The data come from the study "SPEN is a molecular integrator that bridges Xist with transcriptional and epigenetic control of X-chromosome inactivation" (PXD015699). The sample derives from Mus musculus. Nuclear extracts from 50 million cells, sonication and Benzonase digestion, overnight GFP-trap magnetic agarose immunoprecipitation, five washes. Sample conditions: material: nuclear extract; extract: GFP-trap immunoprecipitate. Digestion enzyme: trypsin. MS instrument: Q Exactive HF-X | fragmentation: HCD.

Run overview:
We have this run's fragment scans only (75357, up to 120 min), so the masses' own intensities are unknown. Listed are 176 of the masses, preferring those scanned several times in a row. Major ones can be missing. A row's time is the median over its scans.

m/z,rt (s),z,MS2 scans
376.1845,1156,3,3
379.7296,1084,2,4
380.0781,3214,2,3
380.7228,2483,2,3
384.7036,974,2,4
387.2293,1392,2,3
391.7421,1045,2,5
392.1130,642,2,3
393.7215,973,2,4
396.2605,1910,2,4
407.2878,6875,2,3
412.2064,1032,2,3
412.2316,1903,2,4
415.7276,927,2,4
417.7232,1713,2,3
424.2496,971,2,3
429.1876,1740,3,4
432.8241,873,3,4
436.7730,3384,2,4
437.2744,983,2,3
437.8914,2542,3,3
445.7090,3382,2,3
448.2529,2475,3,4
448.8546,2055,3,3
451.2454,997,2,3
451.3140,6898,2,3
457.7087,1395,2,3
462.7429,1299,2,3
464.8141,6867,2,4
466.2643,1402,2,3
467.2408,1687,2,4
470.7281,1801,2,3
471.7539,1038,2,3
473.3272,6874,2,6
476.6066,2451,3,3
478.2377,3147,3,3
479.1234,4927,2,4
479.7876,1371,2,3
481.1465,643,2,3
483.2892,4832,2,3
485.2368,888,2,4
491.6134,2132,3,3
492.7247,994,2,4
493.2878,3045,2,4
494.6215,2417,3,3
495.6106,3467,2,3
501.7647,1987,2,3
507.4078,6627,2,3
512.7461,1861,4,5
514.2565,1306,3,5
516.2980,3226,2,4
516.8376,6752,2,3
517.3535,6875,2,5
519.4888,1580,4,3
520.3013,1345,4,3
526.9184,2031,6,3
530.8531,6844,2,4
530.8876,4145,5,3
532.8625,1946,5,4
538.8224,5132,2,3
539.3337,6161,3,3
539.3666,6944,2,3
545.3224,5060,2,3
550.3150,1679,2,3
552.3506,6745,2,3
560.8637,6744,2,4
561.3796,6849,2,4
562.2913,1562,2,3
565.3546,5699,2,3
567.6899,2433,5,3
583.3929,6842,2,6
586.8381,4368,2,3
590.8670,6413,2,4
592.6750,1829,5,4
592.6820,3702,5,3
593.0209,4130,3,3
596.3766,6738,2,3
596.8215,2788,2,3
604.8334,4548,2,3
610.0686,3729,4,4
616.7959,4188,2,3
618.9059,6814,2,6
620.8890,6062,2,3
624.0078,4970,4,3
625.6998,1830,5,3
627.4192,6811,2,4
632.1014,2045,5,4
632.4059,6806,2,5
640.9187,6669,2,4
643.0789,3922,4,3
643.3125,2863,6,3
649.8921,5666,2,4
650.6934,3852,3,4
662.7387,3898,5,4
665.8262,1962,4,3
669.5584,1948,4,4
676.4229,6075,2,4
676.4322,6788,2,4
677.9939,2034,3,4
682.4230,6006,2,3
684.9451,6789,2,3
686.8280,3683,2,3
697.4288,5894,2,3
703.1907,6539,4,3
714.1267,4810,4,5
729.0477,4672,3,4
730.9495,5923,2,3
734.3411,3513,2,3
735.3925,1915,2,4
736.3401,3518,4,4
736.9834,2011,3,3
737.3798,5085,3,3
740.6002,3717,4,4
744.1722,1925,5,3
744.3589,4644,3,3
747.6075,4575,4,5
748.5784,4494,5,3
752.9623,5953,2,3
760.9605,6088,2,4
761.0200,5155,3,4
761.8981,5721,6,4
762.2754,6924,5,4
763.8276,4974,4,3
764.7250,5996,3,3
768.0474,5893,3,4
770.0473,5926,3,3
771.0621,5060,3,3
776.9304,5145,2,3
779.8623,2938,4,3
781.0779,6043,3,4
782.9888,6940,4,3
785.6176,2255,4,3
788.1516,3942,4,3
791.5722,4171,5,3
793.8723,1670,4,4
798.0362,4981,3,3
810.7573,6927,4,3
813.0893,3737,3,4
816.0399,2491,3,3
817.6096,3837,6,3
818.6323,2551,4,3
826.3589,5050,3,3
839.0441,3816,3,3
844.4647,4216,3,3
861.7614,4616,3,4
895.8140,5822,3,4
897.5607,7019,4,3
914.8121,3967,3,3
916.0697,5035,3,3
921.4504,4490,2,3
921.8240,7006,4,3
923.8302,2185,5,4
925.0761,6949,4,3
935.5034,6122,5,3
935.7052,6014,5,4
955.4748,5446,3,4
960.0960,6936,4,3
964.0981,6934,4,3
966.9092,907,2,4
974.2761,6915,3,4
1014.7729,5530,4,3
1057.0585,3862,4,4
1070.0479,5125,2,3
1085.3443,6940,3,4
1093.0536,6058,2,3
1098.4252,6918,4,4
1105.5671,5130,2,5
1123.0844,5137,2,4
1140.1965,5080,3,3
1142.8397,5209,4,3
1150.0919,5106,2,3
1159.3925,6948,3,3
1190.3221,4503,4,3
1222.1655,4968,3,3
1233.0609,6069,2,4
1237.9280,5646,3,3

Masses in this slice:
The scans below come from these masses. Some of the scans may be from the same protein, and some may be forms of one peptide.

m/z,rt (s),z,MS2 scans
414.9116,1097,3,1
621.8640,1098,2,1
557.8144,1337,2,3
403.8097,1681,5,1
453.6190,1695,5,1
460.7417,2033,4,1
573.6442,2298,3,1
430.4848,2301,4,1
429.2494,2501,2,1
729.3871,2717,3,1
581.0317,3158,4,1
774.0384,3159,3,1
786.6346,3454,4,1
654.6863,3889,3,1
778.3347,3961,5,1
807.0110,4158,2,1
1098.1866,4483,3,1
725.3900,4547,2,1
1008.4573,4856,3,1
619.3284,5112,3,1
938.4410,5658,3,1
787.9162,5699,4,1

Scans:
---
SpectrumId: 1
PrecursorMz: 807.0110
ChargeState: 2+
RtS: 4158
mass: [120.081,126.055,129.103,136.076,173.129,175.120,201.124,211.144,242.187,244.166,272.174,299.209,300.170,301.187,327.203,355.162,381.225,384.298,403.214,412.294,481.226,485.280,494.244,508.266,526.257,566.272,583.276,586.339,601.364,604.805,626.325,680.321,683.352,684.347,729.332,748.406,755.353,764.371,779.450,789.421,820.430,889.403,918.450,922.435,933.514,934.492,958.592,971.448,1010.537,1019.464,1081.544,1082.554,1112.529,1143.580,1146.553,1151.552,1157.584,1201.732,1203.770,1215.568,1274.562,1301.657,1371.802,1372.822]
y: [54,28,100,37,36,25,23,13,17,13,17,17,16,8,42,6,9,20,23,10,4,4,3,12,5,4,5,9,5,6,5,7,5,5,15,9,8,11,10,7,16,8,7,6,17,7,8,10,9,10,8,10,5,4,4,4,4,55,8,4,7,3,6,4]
Suggested sequence: LKGIPILVGLLDHPK
Assignment confidence: highly likely, 90%
Source protein: Catenin delta-1 (Ctnnd1, P30999)
Assigned peaks: 244.166: y2 | 381.225: y3 | 779.450: y7 | 1201.732: y11 | 601.364: y11 2+ | 242.187: b2 | 299.209: b3 | 412.294: b4 | 129.103: y1-H2O | 384.298: a4

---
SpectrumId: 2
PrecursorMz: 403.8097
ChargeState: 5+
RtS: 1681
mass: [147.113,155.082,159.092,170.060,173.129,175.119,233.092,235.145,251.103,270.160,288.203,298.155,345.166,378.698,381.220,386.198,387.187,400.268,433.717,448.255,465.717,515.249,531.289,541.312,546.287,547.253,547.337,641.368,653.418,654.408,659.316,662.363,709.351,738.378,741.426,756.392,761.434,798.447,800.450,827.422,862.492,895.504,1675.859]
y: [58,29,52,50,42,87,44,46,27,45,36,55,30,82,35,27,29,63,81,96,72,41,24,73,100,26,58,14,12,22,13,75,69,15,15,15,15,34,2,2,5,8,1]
Suggested sequence: GKKPTEDPANDTVDFPKR
Assignment confidence: almost certain, 99%
Source protein: Catenin delta-1 (Ctnnd1, P30999)
Assigned peaks: 175.119: y1 | 400.268: y3 | 547.337: y4 | 662.363: y5 | 761.434: y6 | 381.220: y6 2+ | 862.492: y7 | 546.287: y9 2+ | 641.368: b6 | 756.392: b7 | 378.698: b7 2+ | 738.378: b7-H2O
Apparently also in the isolation window: WKPGSLASHVK, 3+, precursor 403.90. Ions: 147.113: y1 | 541.312: y5 | 741.426: y7 | 798.447: y8 | 895.504: y9

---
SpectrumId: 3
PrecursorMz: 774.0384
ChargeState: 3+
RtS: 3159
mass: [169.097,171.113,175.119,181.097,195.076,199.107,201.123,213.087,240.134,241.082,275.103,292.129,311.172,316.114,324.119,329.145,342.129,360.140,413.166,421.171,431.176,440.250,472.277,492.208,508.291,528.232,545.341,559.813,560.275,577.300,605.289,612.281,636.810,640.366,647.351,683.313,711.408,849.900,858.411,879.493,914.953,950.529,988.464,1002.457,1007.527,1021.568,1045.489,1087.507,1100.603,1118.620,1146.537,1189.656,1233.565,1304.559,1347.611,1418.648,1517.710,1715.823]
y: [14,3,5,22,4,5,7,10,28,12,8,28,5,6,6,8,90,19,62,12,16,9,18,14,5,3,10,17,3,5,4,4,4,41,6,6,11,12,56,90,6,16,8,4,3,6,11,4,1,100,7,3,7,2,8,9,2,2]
Suggested sequence: YQEALPTVANSTGPHAASCFGAK
Assignment confidence: almost certain, 99%
Source protein: Catenin delta-1 (Ctnnd1, P30999)
Assigned peaks: 612.281: y6 | 683.313: y7 | 988.464: y10 | 1045.489: y11 | 1146.537: y12 | 1233.565: y13 | 1347.611: y14 | 1418.648: y15 | 1517.710: y16 | 1715.823: y18 | 858.411: y18 2+ | 914.953: y19 2+ | 292.129: b2 | 421.171: b3 | 492.208: b4 | 605.289: b5 | 1087.507: b22 2+ | 201.123: y2-NH3 | 849.900: y18-NH3 2+ | 275.103: b2-NH3 | 577.300: a5 | 329.145: QEA internal

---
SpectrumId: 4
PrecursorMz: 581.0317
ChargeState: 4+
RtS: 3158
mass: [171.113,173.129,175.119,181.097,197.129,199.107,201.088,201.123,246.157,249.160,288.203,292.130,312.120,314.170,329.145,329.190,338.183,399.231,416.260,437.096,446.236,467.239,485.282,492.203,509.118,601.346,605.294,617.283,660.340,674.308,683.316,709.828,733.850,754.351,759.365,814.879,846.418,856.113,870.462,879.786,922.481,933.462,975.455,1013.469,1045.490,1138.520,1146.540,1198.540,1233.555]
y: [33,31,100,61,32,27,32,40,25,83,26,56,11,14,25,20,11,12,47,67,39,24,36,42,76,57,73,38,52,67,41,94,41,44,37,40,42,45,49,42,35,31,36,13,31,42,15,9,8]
Suggested sequence: YQEALPTVANSTGPHAASCFGAK at M+1
Assignment confidence: almost certain, 99%
Source protein: Catenin delta-1 (Ctnnd1, P30999)
Assigned peaks: 683.316: y7 | 754.351: y8 | 1045.490: y11 | 1146.540: y12 | 1233.555: y13 | 617.283: y13 2+ | 674.308: y14 2+ | 709.828: y15 2+ | 759.365: y16 2+ | 292.130: b2 | 492.203: b4 | 605.294: b5 | 201.123: y2-NH3 | 846.418: b17-NH3 2+ | 314.170: EAL internal | 329.145: QEA internal

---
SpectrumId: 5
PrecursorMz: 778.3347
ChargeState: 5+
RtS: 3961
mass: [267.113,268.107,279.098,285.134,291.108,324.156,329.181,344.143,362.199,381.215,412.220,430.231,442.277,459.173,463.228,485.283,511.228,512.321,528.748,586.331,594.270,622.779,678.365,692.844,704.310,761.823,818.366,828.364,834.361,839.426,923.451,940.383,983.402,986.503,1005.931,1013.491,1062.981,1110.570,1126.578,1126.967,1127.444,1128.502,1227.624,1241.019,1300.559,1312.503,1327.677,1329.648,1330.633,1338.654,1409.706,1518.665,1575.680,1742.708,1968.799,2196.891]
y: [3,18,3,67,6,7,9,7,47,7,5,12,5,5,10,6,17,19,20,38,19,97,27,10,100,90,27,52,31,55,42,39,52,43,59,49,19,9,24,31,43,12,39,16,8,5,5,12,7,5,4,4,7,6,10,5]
Suggested sequence: FHPEPYGLEDDQRSMGYDDLDYGMMSDYGTARR
Assignment confidence: highly likely, 90%
Source protein: Catenin delta-1 (Ctnnd1, P30999)
Assigned peaks: 362.199: y6 2+ | 463.228: y8 2+ | 528.748: y9 2+ | 594.270: y10 2+ | 622.779: y11 2+ | 704.310: y12 2+ | 761.823: y13 2+ | 818.366: y14 2+ | 285.134: b2 | 511.228: b4 | 828.364: b7 | 1300.559: b11 | 1126.967: b19 2+ | 1241.019: b21 2+ | 279.098: YD internal | 324.156: PEP internal | 344.143: DDL internal | 459.173: DDLD internal

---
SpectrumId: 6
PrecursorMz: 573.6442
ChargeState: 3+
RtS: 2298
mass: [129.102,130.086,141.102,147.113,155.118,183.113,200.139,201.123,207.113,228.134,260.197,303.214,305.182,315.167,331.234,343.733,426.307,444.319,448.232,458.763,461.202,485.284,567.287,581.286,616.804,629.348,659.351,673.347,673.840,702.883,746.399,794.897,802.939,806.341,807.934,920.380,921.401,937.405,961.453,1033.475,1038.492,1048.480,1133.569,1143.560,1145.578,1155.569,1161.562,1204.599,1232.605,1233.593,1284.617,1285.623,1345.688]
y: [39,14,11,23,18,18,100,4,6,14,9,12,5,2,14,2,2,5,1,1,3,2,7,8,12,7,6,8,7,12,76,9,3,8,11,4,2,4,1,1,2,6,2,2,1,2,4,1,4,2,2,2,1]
Suggested sequence: NISFGRDQDNKIAIK
Assignment confidence: almost certain, 99%
Source protein: Catenin delta-1 (Ctnnd1, P30999)
Assigned peaks: 147.113: y1 | 260.197: y2 | 331.234: y3 | 444.319: y4 | 343.733: y6 2+ | 629.348: y11 2+ | 702.883: y12 2+ | 746.399: y13 2+ | 802.939: y14 2+ | 228.134: b2 | 315.167: b3 | 1033.475: b9 | 129.102: y1-H2O | 130.086: y1-NH3 | 426.307: y4-H2O | 200.139: a2 | 183.113: IS-H2O internal | 201.123: IS internal | 448.232: SFGR internal

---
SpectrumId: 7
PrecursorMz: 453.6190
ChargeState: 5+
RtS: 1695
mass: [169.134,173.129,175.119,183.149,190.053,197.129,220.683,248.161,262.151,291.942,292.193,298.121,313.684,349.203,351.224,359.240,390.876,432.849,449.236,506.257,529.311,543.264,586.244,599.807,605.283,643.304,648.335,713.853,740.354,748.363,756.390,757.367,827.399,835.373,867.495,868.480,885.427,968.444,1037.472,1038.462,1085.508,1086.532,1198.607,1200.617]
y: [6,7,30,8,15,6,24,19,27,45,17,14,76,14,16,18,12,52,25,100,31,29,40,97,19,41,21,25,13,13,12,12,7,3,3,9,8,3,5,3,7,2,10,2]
Suggested sequence: SDKKPDREEIPMSNMGSNTK
Assignment confidence: highly likely, 90%
Source protein: Catenin delta-1 (Ctnnd1, P30999)
Assigned peaks: 248.161: y2 | 449.236: y4 | 506.257: y5 | 543.264: b9 2+ | 1198.607: b10 | 599.807: b10 2+ | 648.335: b11 2+ | 713.853: b12 2+ | 757.367: b13 2+ | 748.363: b13-H2O 2+ | 740.354: PDREEI internal

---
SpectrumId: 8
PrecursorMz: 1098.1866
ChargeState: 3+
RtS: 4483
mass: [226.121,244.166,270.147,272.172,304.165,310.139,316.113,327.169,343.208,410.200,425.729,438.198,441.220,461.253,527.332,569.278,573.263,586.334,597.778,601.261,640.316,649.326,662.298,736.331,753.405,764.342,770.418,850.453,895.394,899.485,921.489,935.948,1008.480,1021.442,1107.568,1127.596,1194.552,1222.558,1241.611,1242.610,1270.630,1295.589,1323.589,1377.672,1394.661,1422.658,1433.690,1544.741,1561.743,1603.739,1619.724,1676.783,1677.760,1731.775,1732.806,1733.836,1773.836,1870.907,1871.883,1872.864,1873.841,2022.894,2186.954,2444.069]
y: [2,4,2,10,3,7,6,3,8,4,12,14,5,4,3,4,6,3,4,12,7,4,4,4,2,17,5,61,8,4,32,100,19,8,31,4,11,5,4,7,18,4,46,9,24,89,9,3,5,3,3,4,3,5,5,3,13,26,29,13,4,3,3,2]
Suggested sequence: LRSYEDMIGEEVPPDQYYWAPLAQHER
Assignment confidence: almost certain, 99%
Source protein: Catenin delta-1 (Ctnnd1, P30999)
Assigned peaks: 304.165: y2 | 441.220: y3 | 569.278: y4 | 640.316: y5 | 753.405: y6 | 850.453: y7 | 425.729: y7 2+ | 921.489: y8 | 461.253: y8 2+ | 1107.568: y9 | 1270.630: y10 | 1433.690: y11 | 1561.743: y12 | 1676.783: y13 | 1773.836: y14 | 1870.907: y15 | 935.948: y15 2+ | 649.326: b5 | 895.394: b7 | 1008.480: b8 | 1194.552: b10 | 597.778: b10 2+ | 1323.589: b11 | 662.298: b11 2+ | 1422.658: b12 | 1731.775: b15 | 2022.894: b17 | 1544.741: y12-NH3 | 1295.589: a11 | 1394.661: a12 | 310.139: PPD internal | 316.113: GEE internal | 438.198: PPDQ internal | 601.261: PPDQY internal

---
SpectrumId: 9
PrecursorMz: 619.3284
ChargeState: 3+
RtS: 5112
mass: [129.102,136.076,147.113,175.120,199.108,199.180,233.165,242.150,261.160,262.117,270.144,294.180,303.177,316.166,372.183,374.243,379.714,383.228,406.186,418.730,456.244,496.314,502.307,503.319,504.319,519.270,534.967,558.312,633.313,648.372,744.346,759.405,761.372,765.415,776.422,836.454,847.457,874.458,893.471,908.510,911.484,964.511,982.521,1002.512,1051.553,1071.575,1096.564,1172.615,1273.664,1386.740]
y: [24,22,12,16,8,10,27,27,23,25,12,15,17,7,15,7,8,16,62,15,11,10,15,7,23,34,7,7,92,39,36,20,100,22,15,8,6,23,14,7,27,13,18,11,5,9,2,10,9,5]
Suggested sequence: TPAILEASAGAIQNLCAGR
Assignment confidence: almost certain, 99%
Source protein: Catenin delta-1 (Ctnnd1, P30999)
Assigned peaks: 175.120: y1 | 303.177: y3 | 406.186: y4 | 519.270: y5 | 633.313: y6 | 761.372: y7 | 874.458: y8 | 1002.512: y10 | 199.108: b2 | 270.144: b3 | 383.228: b4 | 496.314: b5 | 911.484: b10 | 982.521: b11 | 744.346: y7-NH3 | 765.415: b8-H2O | 836.454: b9-H2O | 893.471: b10-H2O | 964.511: b11-H2O | 242.150: a3

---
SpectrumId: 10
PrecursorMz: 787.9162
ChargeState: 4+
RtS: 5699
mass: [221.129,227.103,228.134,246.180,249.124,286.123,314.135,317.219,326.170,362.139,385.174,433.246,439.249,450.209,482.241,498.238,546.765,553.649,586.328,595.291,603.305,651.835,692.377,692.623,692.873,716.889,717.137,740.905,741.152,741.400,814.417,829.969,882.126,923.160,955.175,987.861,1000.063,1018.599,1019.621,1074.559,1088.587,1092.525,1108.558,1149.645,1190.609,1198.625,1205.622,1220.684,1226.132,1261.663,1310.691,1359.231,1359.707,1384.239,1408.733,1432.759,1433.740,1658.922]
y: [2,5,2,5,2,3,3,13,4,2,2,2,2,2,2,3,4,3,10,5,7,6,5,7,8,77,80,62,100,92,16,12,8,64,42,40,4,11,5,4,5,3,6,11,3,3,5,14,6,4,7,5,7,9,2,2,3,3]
Suggested sequence: GMPPPSNWRQPELPEVIAMLGFRLDAVK
Assignment confidence: highly likely, 90%
Source protein: Catenin delta-1 (Ctnnd1, P30999)
Assigned peaks: 246.180: y2 | 317.219: y3 | 1018.599: y9 | 1149.645: y10 | 1220.684: y11 | 1658.922: y15 | 829.969: y15 2+ | 553.649: y15 3+ | 955.175: y25 3+ | 740.905: y26 4+ | 286.123: b3 | 1359.231: b24 2+ | 741.152: y26 4+ M+1 | 741.400: y26 4+ M+2

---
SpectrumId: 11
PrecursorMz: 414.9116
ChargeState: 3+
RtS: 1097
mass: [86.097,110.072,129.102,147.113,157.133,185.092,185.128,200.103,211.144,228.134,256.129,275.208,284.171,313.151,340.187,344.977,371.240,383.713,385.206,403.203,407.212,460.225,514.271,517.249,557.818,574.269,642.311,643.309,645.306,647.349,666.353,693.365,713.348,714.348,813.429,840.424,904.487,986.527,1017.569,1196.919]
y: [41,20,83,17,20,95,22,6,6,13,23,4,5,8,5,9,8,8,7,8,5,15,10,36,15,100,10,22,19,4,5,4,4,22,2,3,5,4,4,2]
Suggested sequence: KPLEKEGWKK
Assignment confidence: highly likely, 90%
Source protein: Catenin delta-1 (Ctnnd1, P30999)
Assigned peaks: 147.113: y1 | 275.208: y2 | 647.349: y5 | 904.487: y7 | 1017.569: y8 | 557.818: y9 2+ | 129.102: y1-H2O | 86.097: Imm-L/I

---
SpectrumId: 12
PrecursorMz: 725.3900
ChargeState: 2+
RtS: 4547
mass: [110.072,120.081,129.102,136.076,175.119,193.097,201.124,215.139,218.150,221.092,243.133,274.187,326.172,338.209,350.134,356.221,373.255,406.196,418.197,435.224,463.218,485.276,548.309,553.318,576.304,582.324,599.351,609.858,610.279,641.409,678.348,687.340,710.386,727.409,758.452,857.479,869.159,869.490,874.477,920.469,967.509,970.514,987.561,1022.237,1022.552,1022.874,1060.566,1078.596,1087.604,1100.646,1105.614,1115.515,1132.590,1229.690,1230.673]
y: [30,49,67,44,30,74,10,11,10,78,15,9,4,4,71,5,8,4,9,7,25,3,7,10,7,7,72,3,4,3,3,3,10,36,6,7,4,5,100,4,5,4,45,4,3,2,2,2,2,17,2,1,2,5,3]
Suggested sequence: GYELLFQPEVVR
Assignment confidence: almost certain, 99%
Source protein: Catenin delta-1 (Ctnnd1, P30999)
Assigned peaks: 175.119: y1 | 274.187: y2 | 373.255: y3 | 599.351: y5 | 727.409: y6 | 874.477: y7 | 987.561: y8 | 1100.646: y9 | 1229.690: y10 | 221.092: b2 | 350.134: b3 | 463.218: b4 | 576.304: b5 | 485.276: y4-NH3 | 582.324: y5-NH3 | 710.386: y6-NH3 | 193.097: a2 | 435.224: a4 | 548.309: a5 | 215.139: EL-CO internal | 243.133: EL internal | 326.172: PEV internal | 406.196: YEL internal | 120.081: Imm-F | 136.076: Imm-Y

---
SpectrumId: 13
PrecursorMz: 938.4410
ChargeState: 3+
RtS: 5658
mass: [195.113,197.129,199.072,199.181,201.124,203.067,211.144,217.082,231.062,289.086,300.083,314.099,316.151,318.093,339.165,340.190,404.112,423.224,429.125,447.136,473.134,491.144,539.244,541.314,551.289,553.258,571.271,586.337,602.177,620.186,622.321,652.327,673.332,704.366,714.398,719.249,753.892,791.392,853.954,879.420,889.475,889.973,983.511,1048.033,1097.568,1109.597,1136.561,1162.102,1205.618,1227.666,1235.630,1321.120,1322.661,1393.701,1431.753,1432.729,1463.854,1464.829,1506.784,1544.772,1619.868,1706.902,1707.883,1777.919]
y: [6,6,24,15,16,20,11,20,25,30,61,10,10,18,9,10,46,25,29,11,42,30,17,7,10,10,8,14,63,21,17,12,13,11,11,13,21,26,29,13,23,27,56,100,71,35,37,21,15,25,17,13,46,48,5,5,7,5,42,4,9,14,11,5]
Suggested sequence: (+42.01)-MDDSEVESTASILASVKEQEAQFEK
Assignment confidence: almost certain, 99%
Source protein: Catenin delta-1 (Ctnnd1, P30999)
Assigned peaks: 423.224: y3 | 551.289: y4 | 622.321: y5 | 879.420: y7 | 1136.561: y9 | 1235.630: y10 | 1322.661: y11 | 1393.701: y12 | 1506.784: y13 | 753.892: y13 2+ | 1619.868: y14 | 1706.902: y15 | 853.954: y15 2+ | 889.475: y16 2+ | 983.511: y18 2+ | 1048.033: y19 2+ | 1097.568: y20 2+ | 289.086: b2 | 404.112: b3 | 491.144: b4 | 620.186: b5 | 473.134: b4-H2O | 602.177: b5-H2O | 199.072: SE-H2O internal | 201.124: SI internal | 203.067: DS internal | 217.082: SE internal | 231.062: DD internal | 300.083: DDS-H2O internal | 316.151: SEV internal | 318.093: DDS internal | 447.136: DDSE internal | 889.973: y16 2+ M+1

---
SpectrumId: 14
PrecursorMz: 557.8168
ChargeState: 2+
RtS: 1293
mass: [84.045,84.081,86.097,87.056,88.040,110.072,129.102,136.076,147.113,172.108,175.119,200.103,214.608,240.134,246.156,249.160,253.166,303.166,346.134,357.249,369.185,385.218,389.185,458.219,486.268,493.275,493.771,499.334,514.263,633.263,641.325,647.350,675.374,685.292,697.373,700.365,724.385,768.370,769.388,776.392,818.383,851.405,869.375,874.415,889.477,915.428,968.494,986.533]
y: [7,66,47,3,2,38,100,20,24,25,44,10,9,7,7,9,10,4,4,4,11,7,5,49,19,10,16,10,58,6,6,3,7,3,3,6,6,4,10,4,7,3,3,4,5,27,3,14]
Relative to scan 11, this peptide measures about 128.09 Da lighter. The peaks in common include that scan's y1. Moved by the same mass, divided by the ion's charge: scan 11's y7 to 776.392 (y6 here), y8 to 889.477 (y7 here), y9 2+ to 493.771 (y8 2+ here).
Suggested sequence: KPLEKEGWK
Assignment confidence: almost certain, 99%
Source protein: Catenin delta-1 (Ctnnd1, P30999)
Assigned peaks: 147.113: y1 | 647.350: y5 | 776.392: y6 | 889.477: y7 | 986.533: y8 | 493.771: y8 2+ | 129.102: y1-H2O | 84.045: Imm-E-H2O | 84.081: Imm-K-NH3 | 86.097: Imm-L/I

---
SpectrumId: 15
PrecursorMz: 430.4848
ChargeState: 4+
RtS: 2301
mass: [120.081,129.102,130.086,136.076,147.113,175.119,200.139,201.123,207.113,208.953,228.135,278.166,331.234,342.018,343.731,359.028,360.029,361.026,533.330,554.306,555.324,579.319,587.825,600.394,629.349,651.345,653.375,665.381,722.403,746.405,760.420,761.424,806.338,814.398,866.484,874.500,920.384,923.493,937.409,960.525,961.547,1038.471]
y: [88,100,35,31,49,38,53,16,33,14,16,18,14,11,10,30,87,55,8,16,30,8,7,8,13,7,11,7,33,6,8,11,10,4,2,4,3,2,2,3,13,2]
The same neutral mass as scan 6, at another charge and at about the same time. The peaks in common include that scan's b2, y1, y3, y6 2+, y11 2+ and y13 2+.
Suggested sequence: NISFGRDQDNKIAIK
Assignment confidence: highly likely, 90%
Source protein: Catenin delta-1 (Ctnnd1, P30999)
Assigned peaks: 147.113: y1 | 331.234: y3 | 343.731: y6 2+ | 629.349: y11 2+ | 746.405: y13 2+ | 228.135: b2 | 129.102: y1-H2O | 130.086: y1-NH3 | 200.139: a2 | 120.081: Imm-F

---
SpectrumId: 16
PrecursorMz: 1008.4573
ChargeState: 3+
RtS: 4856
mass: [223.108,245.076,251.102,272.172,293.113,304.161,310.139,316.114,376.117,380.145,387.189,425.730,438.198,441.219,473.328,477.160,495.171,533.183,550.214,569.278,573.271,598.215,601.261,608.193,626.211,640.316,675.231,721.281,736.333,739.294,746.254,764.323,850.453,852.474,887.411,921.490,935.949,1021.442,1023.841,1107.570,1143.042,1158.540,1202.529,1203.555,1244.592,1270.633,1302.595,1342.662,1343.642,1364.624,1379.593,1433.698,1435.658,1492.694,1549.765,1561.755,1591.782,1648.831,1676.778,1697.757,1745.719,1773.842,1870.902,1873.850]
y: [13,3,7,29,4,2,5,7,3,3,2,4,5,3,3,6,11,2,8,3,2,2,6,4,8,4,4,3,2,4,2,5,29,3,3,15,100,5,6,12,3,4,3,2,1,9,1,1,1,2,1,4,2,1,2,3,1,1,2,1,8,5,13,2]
Compared with scan 8, this peptide measures about 269.19 Da lighter. The peaks in common include scan 8's y9, y10, y11, y12, y13, y14, y15 and y15 2+. Shifted by that mass: that scan's b5 to 380.145 (b3 here), b7 to 626.211 (b5 here), b8 to 739.294 (b6 here).
Suggested sequence: SYEDMIGEEVPPDQYYWAPLAQHER
Assignment confidence: almost certain, 99%
Source protein: Catenin delta-1 (Ctnnd1, P30999)
Assigned peaks: 304.161: y2 | 441.219: y3 | 569.278: y4 | 640.316: y5 | 850.453: y7 | 425.730: y7 2+ | 921.490: y8 | 1107.570: y9 | 1270.633: y10 | 1433.698: y11 | 1561.755: y12 | 1676.778: y13 | 1773.842: y14 | 1870.902: y15 | 935.949: y15 2+ | 1143.042: y19 2+ | 251.102: b2 | 380.145: b3 | 495.171: b4 | 626.211: b5 | 739.294: b6 | 477.160: b4-H2O | 721.281: b6-H2O | 223.108: a2 | 598.215: a5 | 245.076: ED internal | 293.113: YE internal | 310.139: PPD internal | 316.114: GEE internal | 376.117: EDM internal | 438.198: PPDQ internal | 601.261: PPDQY internal | 764.323: PPDQYY internal

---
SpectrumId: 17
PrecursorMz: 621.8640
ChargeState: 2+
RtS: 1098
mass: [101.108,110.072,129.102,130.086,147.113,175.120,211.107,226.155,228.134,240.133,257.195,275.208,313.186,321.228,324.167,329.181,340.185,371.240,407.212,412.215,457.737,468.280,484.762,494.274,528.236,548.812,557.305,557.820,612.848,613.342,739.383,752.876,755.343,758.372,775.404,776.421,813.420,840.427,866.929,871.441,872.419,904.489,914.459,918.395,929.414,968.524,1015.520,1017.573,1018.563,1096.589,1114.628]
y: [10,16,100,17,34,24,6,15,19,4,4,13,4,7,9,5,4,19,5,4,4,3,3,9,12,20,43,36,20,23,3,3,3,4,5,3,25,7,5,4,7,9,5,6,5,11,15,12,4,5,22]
Same neutral mass as scan 11, in a different charge state and at about the same time. Shared peaks include scan 11's y1, y2, y7, y8 and y9 2+.
Suggested sequence: KPLEKEGWKK
Assignment confidence: almost certain, 99%
Source protein: Catenin delta-1 (Ctnnd1, P30999)
Assigned peaks: 147.113: y1 | 275.208: y2 | 904.489: y7 | 1017.573: y8 | 1114.628: y9 | 557.820: y9 2+ | 226.155: b2 | 468.280: b4 | 968.524: b8 | 484.762: b8 2+ | 548.812: b9 2+ | 129.102: y1-H2O | 130.086: y1-NH3 | 257.195: y2-H2O | 321.228: b3-H2O | 101.108: a1 | 340.185: PLE internal

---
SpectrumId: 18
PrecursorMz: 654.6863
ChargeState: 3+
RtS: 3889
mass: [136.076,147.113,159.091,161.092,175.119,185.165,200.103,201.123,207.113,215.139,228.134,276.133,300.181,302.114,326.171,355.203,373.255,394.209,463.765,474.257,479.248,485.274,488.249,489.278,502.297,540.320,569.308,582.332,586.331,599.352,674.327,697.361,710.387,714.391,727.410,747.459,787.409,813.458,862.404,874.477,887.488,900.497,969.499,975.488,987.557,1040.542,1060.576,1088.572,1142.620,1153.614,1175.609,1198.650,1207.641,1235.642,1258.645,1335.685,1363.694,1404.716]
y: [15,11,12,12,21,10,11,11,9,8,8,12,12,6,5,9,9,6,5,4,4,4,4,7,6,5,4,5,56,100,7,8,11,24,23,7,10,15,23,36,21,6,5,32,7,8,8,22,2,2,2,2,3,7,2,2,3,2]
Against scan 12, this peptide measures about 512.27 Da heavier. Recurring here: scan 12's y1, y3, y5, y6, y7 and y8. Shifted by that mass: scan 12's b3 to 862.404 (b8 here), b4 to 975.488 (b9 here), b5 to 1088.572 (b10 here).
Suggested sequence: TSPARGYELLFQPEVVR
Assignment confidence: almost certain, 99%
Source protein: Catenin delta-1 (Ctnnd1, P30999)
Assigned peaks: 175.119: y1 | 373.255: y3 | 502.297: y4 | 599.352: y5 | 300.181: y5 2+ | 727.410: y6 | 874.477: y7 | 987.557: y8 | 887.488: y15 2+ | 862.404: b8 | 975.488: b9 | 488.249: b9 2+ | 1088.572: b10 | 1235.642: b11 | 1363.694: b12 | 485.274: y4-NH3 | 710.387: y6-NH3 | 355.203: y6-H2O 2+ | 161.092: a2 | 1060.576: a10 | 1207.641: a11 | 276.133: FQ internal | 326.171: PEV internal | 674.327: PARGYE internal | 136.076: Imm-Y

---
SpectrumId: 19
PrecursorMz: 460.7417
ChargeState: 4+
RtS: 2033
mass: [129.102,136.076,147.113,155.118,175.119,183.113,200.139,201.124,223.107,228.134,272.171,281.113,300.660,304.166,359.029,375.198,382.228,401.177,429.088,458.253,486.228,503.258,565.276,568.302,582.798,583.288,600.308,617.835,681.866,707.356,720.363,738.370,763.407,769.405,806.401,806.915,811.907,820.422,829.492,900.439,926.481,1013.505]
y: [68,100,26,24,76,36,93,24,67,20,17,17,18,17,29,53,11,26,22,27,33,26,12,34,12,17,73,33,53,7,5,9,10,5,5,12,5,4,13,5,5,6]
Suggested sequence: NLSYQVHREIPQAER
Assignment confidence: almost certain, 99%
Source protein: Catenin delta-1 (Ctnnd1, P30999)
Assigned peaks: 175.119: y1 | 304.166: y2 | 375.198: y3 | 503.258: y4 | 600.308: y5 | 300.660: y5 2+ | 568.302: y9 2+ | 617.835: y10 2+ | 681.866: y11 2+ | 763.407: y12 2+ | 806.915: y13 2+ | 228.134: b2 | 486.228: y4-NH3 | 583.288: y5-NH3 | 200.139: a2 | 183.113: LS-H2O internal | 201.124: LS internal | 136.076: Imm-Y

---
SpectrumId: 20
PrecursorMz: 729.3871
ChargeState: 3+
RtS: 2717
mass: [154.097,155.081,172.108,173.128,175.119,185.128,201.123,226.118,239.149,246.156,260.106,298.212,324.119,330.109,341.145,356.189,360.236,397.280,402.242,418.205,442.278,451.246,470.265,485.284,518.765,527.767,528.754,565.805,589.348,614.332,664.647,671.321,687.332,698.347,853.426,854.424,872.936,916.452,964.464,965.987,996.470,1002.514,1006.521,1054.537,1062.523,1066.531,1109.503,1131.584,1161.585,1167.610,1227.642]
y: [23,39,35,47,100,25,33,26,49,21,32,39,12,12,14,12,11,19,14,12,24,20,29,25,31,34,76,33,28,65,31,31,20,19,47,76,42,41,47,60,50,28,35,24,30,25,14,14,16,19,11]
Suggested sequence: VRVSPQDANSLMANGTLTRR
Assignment confidence: highly likely, 90%
Source protein: Catenin delta-1 (Ctnnd1, P30999)
Assigned peaks: 175.119: y1 | 872.936: y16 2+ | 916.452: y17 2+ | 965.987: y18 2+ | 442.278: b4 | 1054.537: b10 | 527.767: b10 2+ | 1167.610: b11 | 1006.521: b19 2+ | 1002.514: y9-NH3 | 239.149: b2-NH3 | 518.765: b10-H2O 2+ | 341.145: PQD internal

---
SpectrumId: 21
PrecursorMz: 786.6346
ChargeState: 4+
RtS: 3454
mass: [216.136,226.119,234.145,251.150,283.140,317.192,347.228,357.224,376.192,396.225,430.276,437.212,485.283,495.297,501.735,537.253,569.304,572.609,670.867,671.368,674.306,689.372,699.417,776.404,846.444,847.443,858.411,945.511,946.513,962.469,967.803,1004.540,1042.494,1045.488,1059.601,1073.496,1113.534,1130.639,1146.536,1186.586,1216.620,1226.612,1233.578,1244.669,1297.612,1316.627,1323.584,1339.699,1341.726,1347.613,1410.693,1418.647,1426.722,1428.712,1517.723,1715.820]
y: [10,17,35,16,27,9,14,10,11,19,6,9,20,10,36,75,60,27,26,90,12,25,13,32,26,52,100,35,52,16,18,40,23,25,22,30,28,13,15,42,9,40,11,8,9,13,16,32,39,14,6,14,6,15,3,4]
Relative to scan 3, this peptide measures about 823.42 Da heavier. Shared peaks include scan 3's y11, y12, y13, y14, y15, y16, y18 and y18 2+. Moved by the same mass: that scan's b5 to 1428.712 (b12 here).
Suggested sequence: EIPQAERYQEALPTVANSTGPHAASCFGAK
Assignment confidence: highly likely, 90%
Source protein: Catenin delta-1 (Ctnnd1, P30999)
Assigned peaks: 1045.488: y11 | 1146.536: y12 | 1233.578: y13 | 1347.613: y14 | 674.306: y14 2+ | 1418.647: y15 | 1517.723: y16 | 1715.820: y18 | 858.411: y18 2+ | 572.609: y18 3+ | 967.803: y28 3+ | 1428.712: b12 | 1297.612: b11-H2O | 1410.693: b12-H2O | 1186.586: b22-H2O 2+
Apparently also in the isolation window: SLRPDPNFDALISK, 2+, precursor 786.92. Ions: 234.145: y2 | 347.228: y3 | 357.224: b3 | 569.304: b5 | 1004.540: y9 | 1042.494: b9 | 1113.534: b10 | 1216.620: y11 | 1226.612: b11 | 1339.699: b12

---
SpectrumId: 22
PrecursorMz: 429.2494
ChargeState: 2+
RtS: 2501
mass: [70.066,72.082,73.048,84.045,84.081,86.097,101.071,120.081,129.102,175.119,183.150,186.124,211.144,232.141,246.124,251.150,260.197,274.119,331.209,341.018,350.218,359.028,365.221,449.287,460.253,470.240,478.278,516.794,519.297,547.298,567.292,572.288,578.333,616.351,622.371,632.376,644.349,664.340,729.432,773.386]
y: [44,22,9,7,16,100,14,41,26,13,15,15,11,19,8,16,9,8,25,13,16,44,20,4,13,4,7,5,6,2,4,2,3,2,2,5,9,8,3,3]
Suggested sequence: GAPLMQKI
Assignment confidence: more likely than not, 80%
Alternative assignments: none of these (less likely, 20%)
Source protein: Catenin delta-1 (Ctnnd1, P30999), if the peptide is right
Assigned peaks: 260.197: y2 | 519.297: y4 | 632.376: y5 | 729.432: y6 | 365.221: y6 2+ | 470.240: b5 | 101.071: a2 | 70.066: Imm-P | 84.045: Imm-Q-NH3 | 84.081: Imm-K-NH3 | 86.097: Imm-L/I
Apparently also in the isolation window: LHVVENDFVGR, 3+, precursor 428.89. Ions: 175.119: y1 | 232.141: y2 | 251.150: b2 | 331.209: y3 | 350.218: b3 | 449.287: b4 | 478.278: y4 | 578.333: b5

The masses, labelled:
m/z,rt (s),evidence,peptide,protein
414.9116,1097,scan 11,KPLEKEGWKK,Ctnnd1
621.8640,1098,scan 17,KPLEKEGWKK,Ctnnd1
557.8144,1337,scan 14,KPLEKEGWK,Ctnnd1
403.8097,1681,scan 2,GKKPTEDPANDTVDFPKR,Ctnnd1
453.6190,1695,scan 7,SDKKPDREEIPMSNMGSNTK,Ctnnd1
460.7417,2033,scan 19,NLSYQVHREIPQAER,Ctnnd1
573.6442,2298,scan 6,NISFGRDQDNKIAIK,Ctnnd1
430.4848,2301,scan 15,NISFGRDQDNKIAIK,Ctnnd1
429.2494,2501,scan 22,GAPLMQKI (uncertain),"Ctnnd1, if the peptide is right"
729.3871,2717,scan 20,VRVSPQDANSLMANGTLTRR,Ctnnd1
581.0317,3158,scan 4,YQEALPTVANSTGPHAASCFGAK at M+1,Ctnnd1
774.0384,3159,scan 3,YQEALPTVANSTGPHAASCFGAK,Ctnnd1
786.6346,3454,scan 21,EIPQAERYQEALPTVANSTGPHAASCFGAK,Ctnnd1
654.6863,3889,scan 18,TSPARGYELLFQPEVVR,Ctnnd1
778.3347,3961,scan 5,FHPEPYGLEDDQRSMGYDDLDYGMMSDYGTARR,Ctnnd1
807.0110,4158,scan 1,LKGIPILVGLLDHPK,Ctnnd1
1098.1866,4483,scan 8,LRSYEDMIGEEVPPDQYYWAPLAQHER,Ctnnd1
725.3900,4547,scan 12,GYELLFQPEVVR,Ctnnd1
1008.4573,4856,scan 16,SYEDMIGEEVPPDQYYWAPLAQHER,Ctnnd1
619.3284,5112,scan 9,TPAILEASAGAIQNLCAGR,Ctnnd1
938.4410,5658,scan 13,(+42.01)-MDDSEVESTASILASVKEQEAQFEK,Ctnnd1
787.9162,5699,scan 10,GMPPPSNWRQPELPEVIAMLGFRLDAVK,Ctnnd1

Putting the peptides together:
- Scans 1, 2, 3, 4, 5, 6, 7, 8, 9, 10, 11, 12, 13, 14, 15, 16, 17, 18, 19, 20 and 21: 18 peptides of Catenin delta-1 (Ctnnd1, P30999). These scans cover residues 1-25, 44-63, 275-307, 318-344, 356-383, 407-421, 434-448, 585-622, 632-666, 677-695, 837-846 and 879-898 of its 938 residues. Scan 22 may belong here too.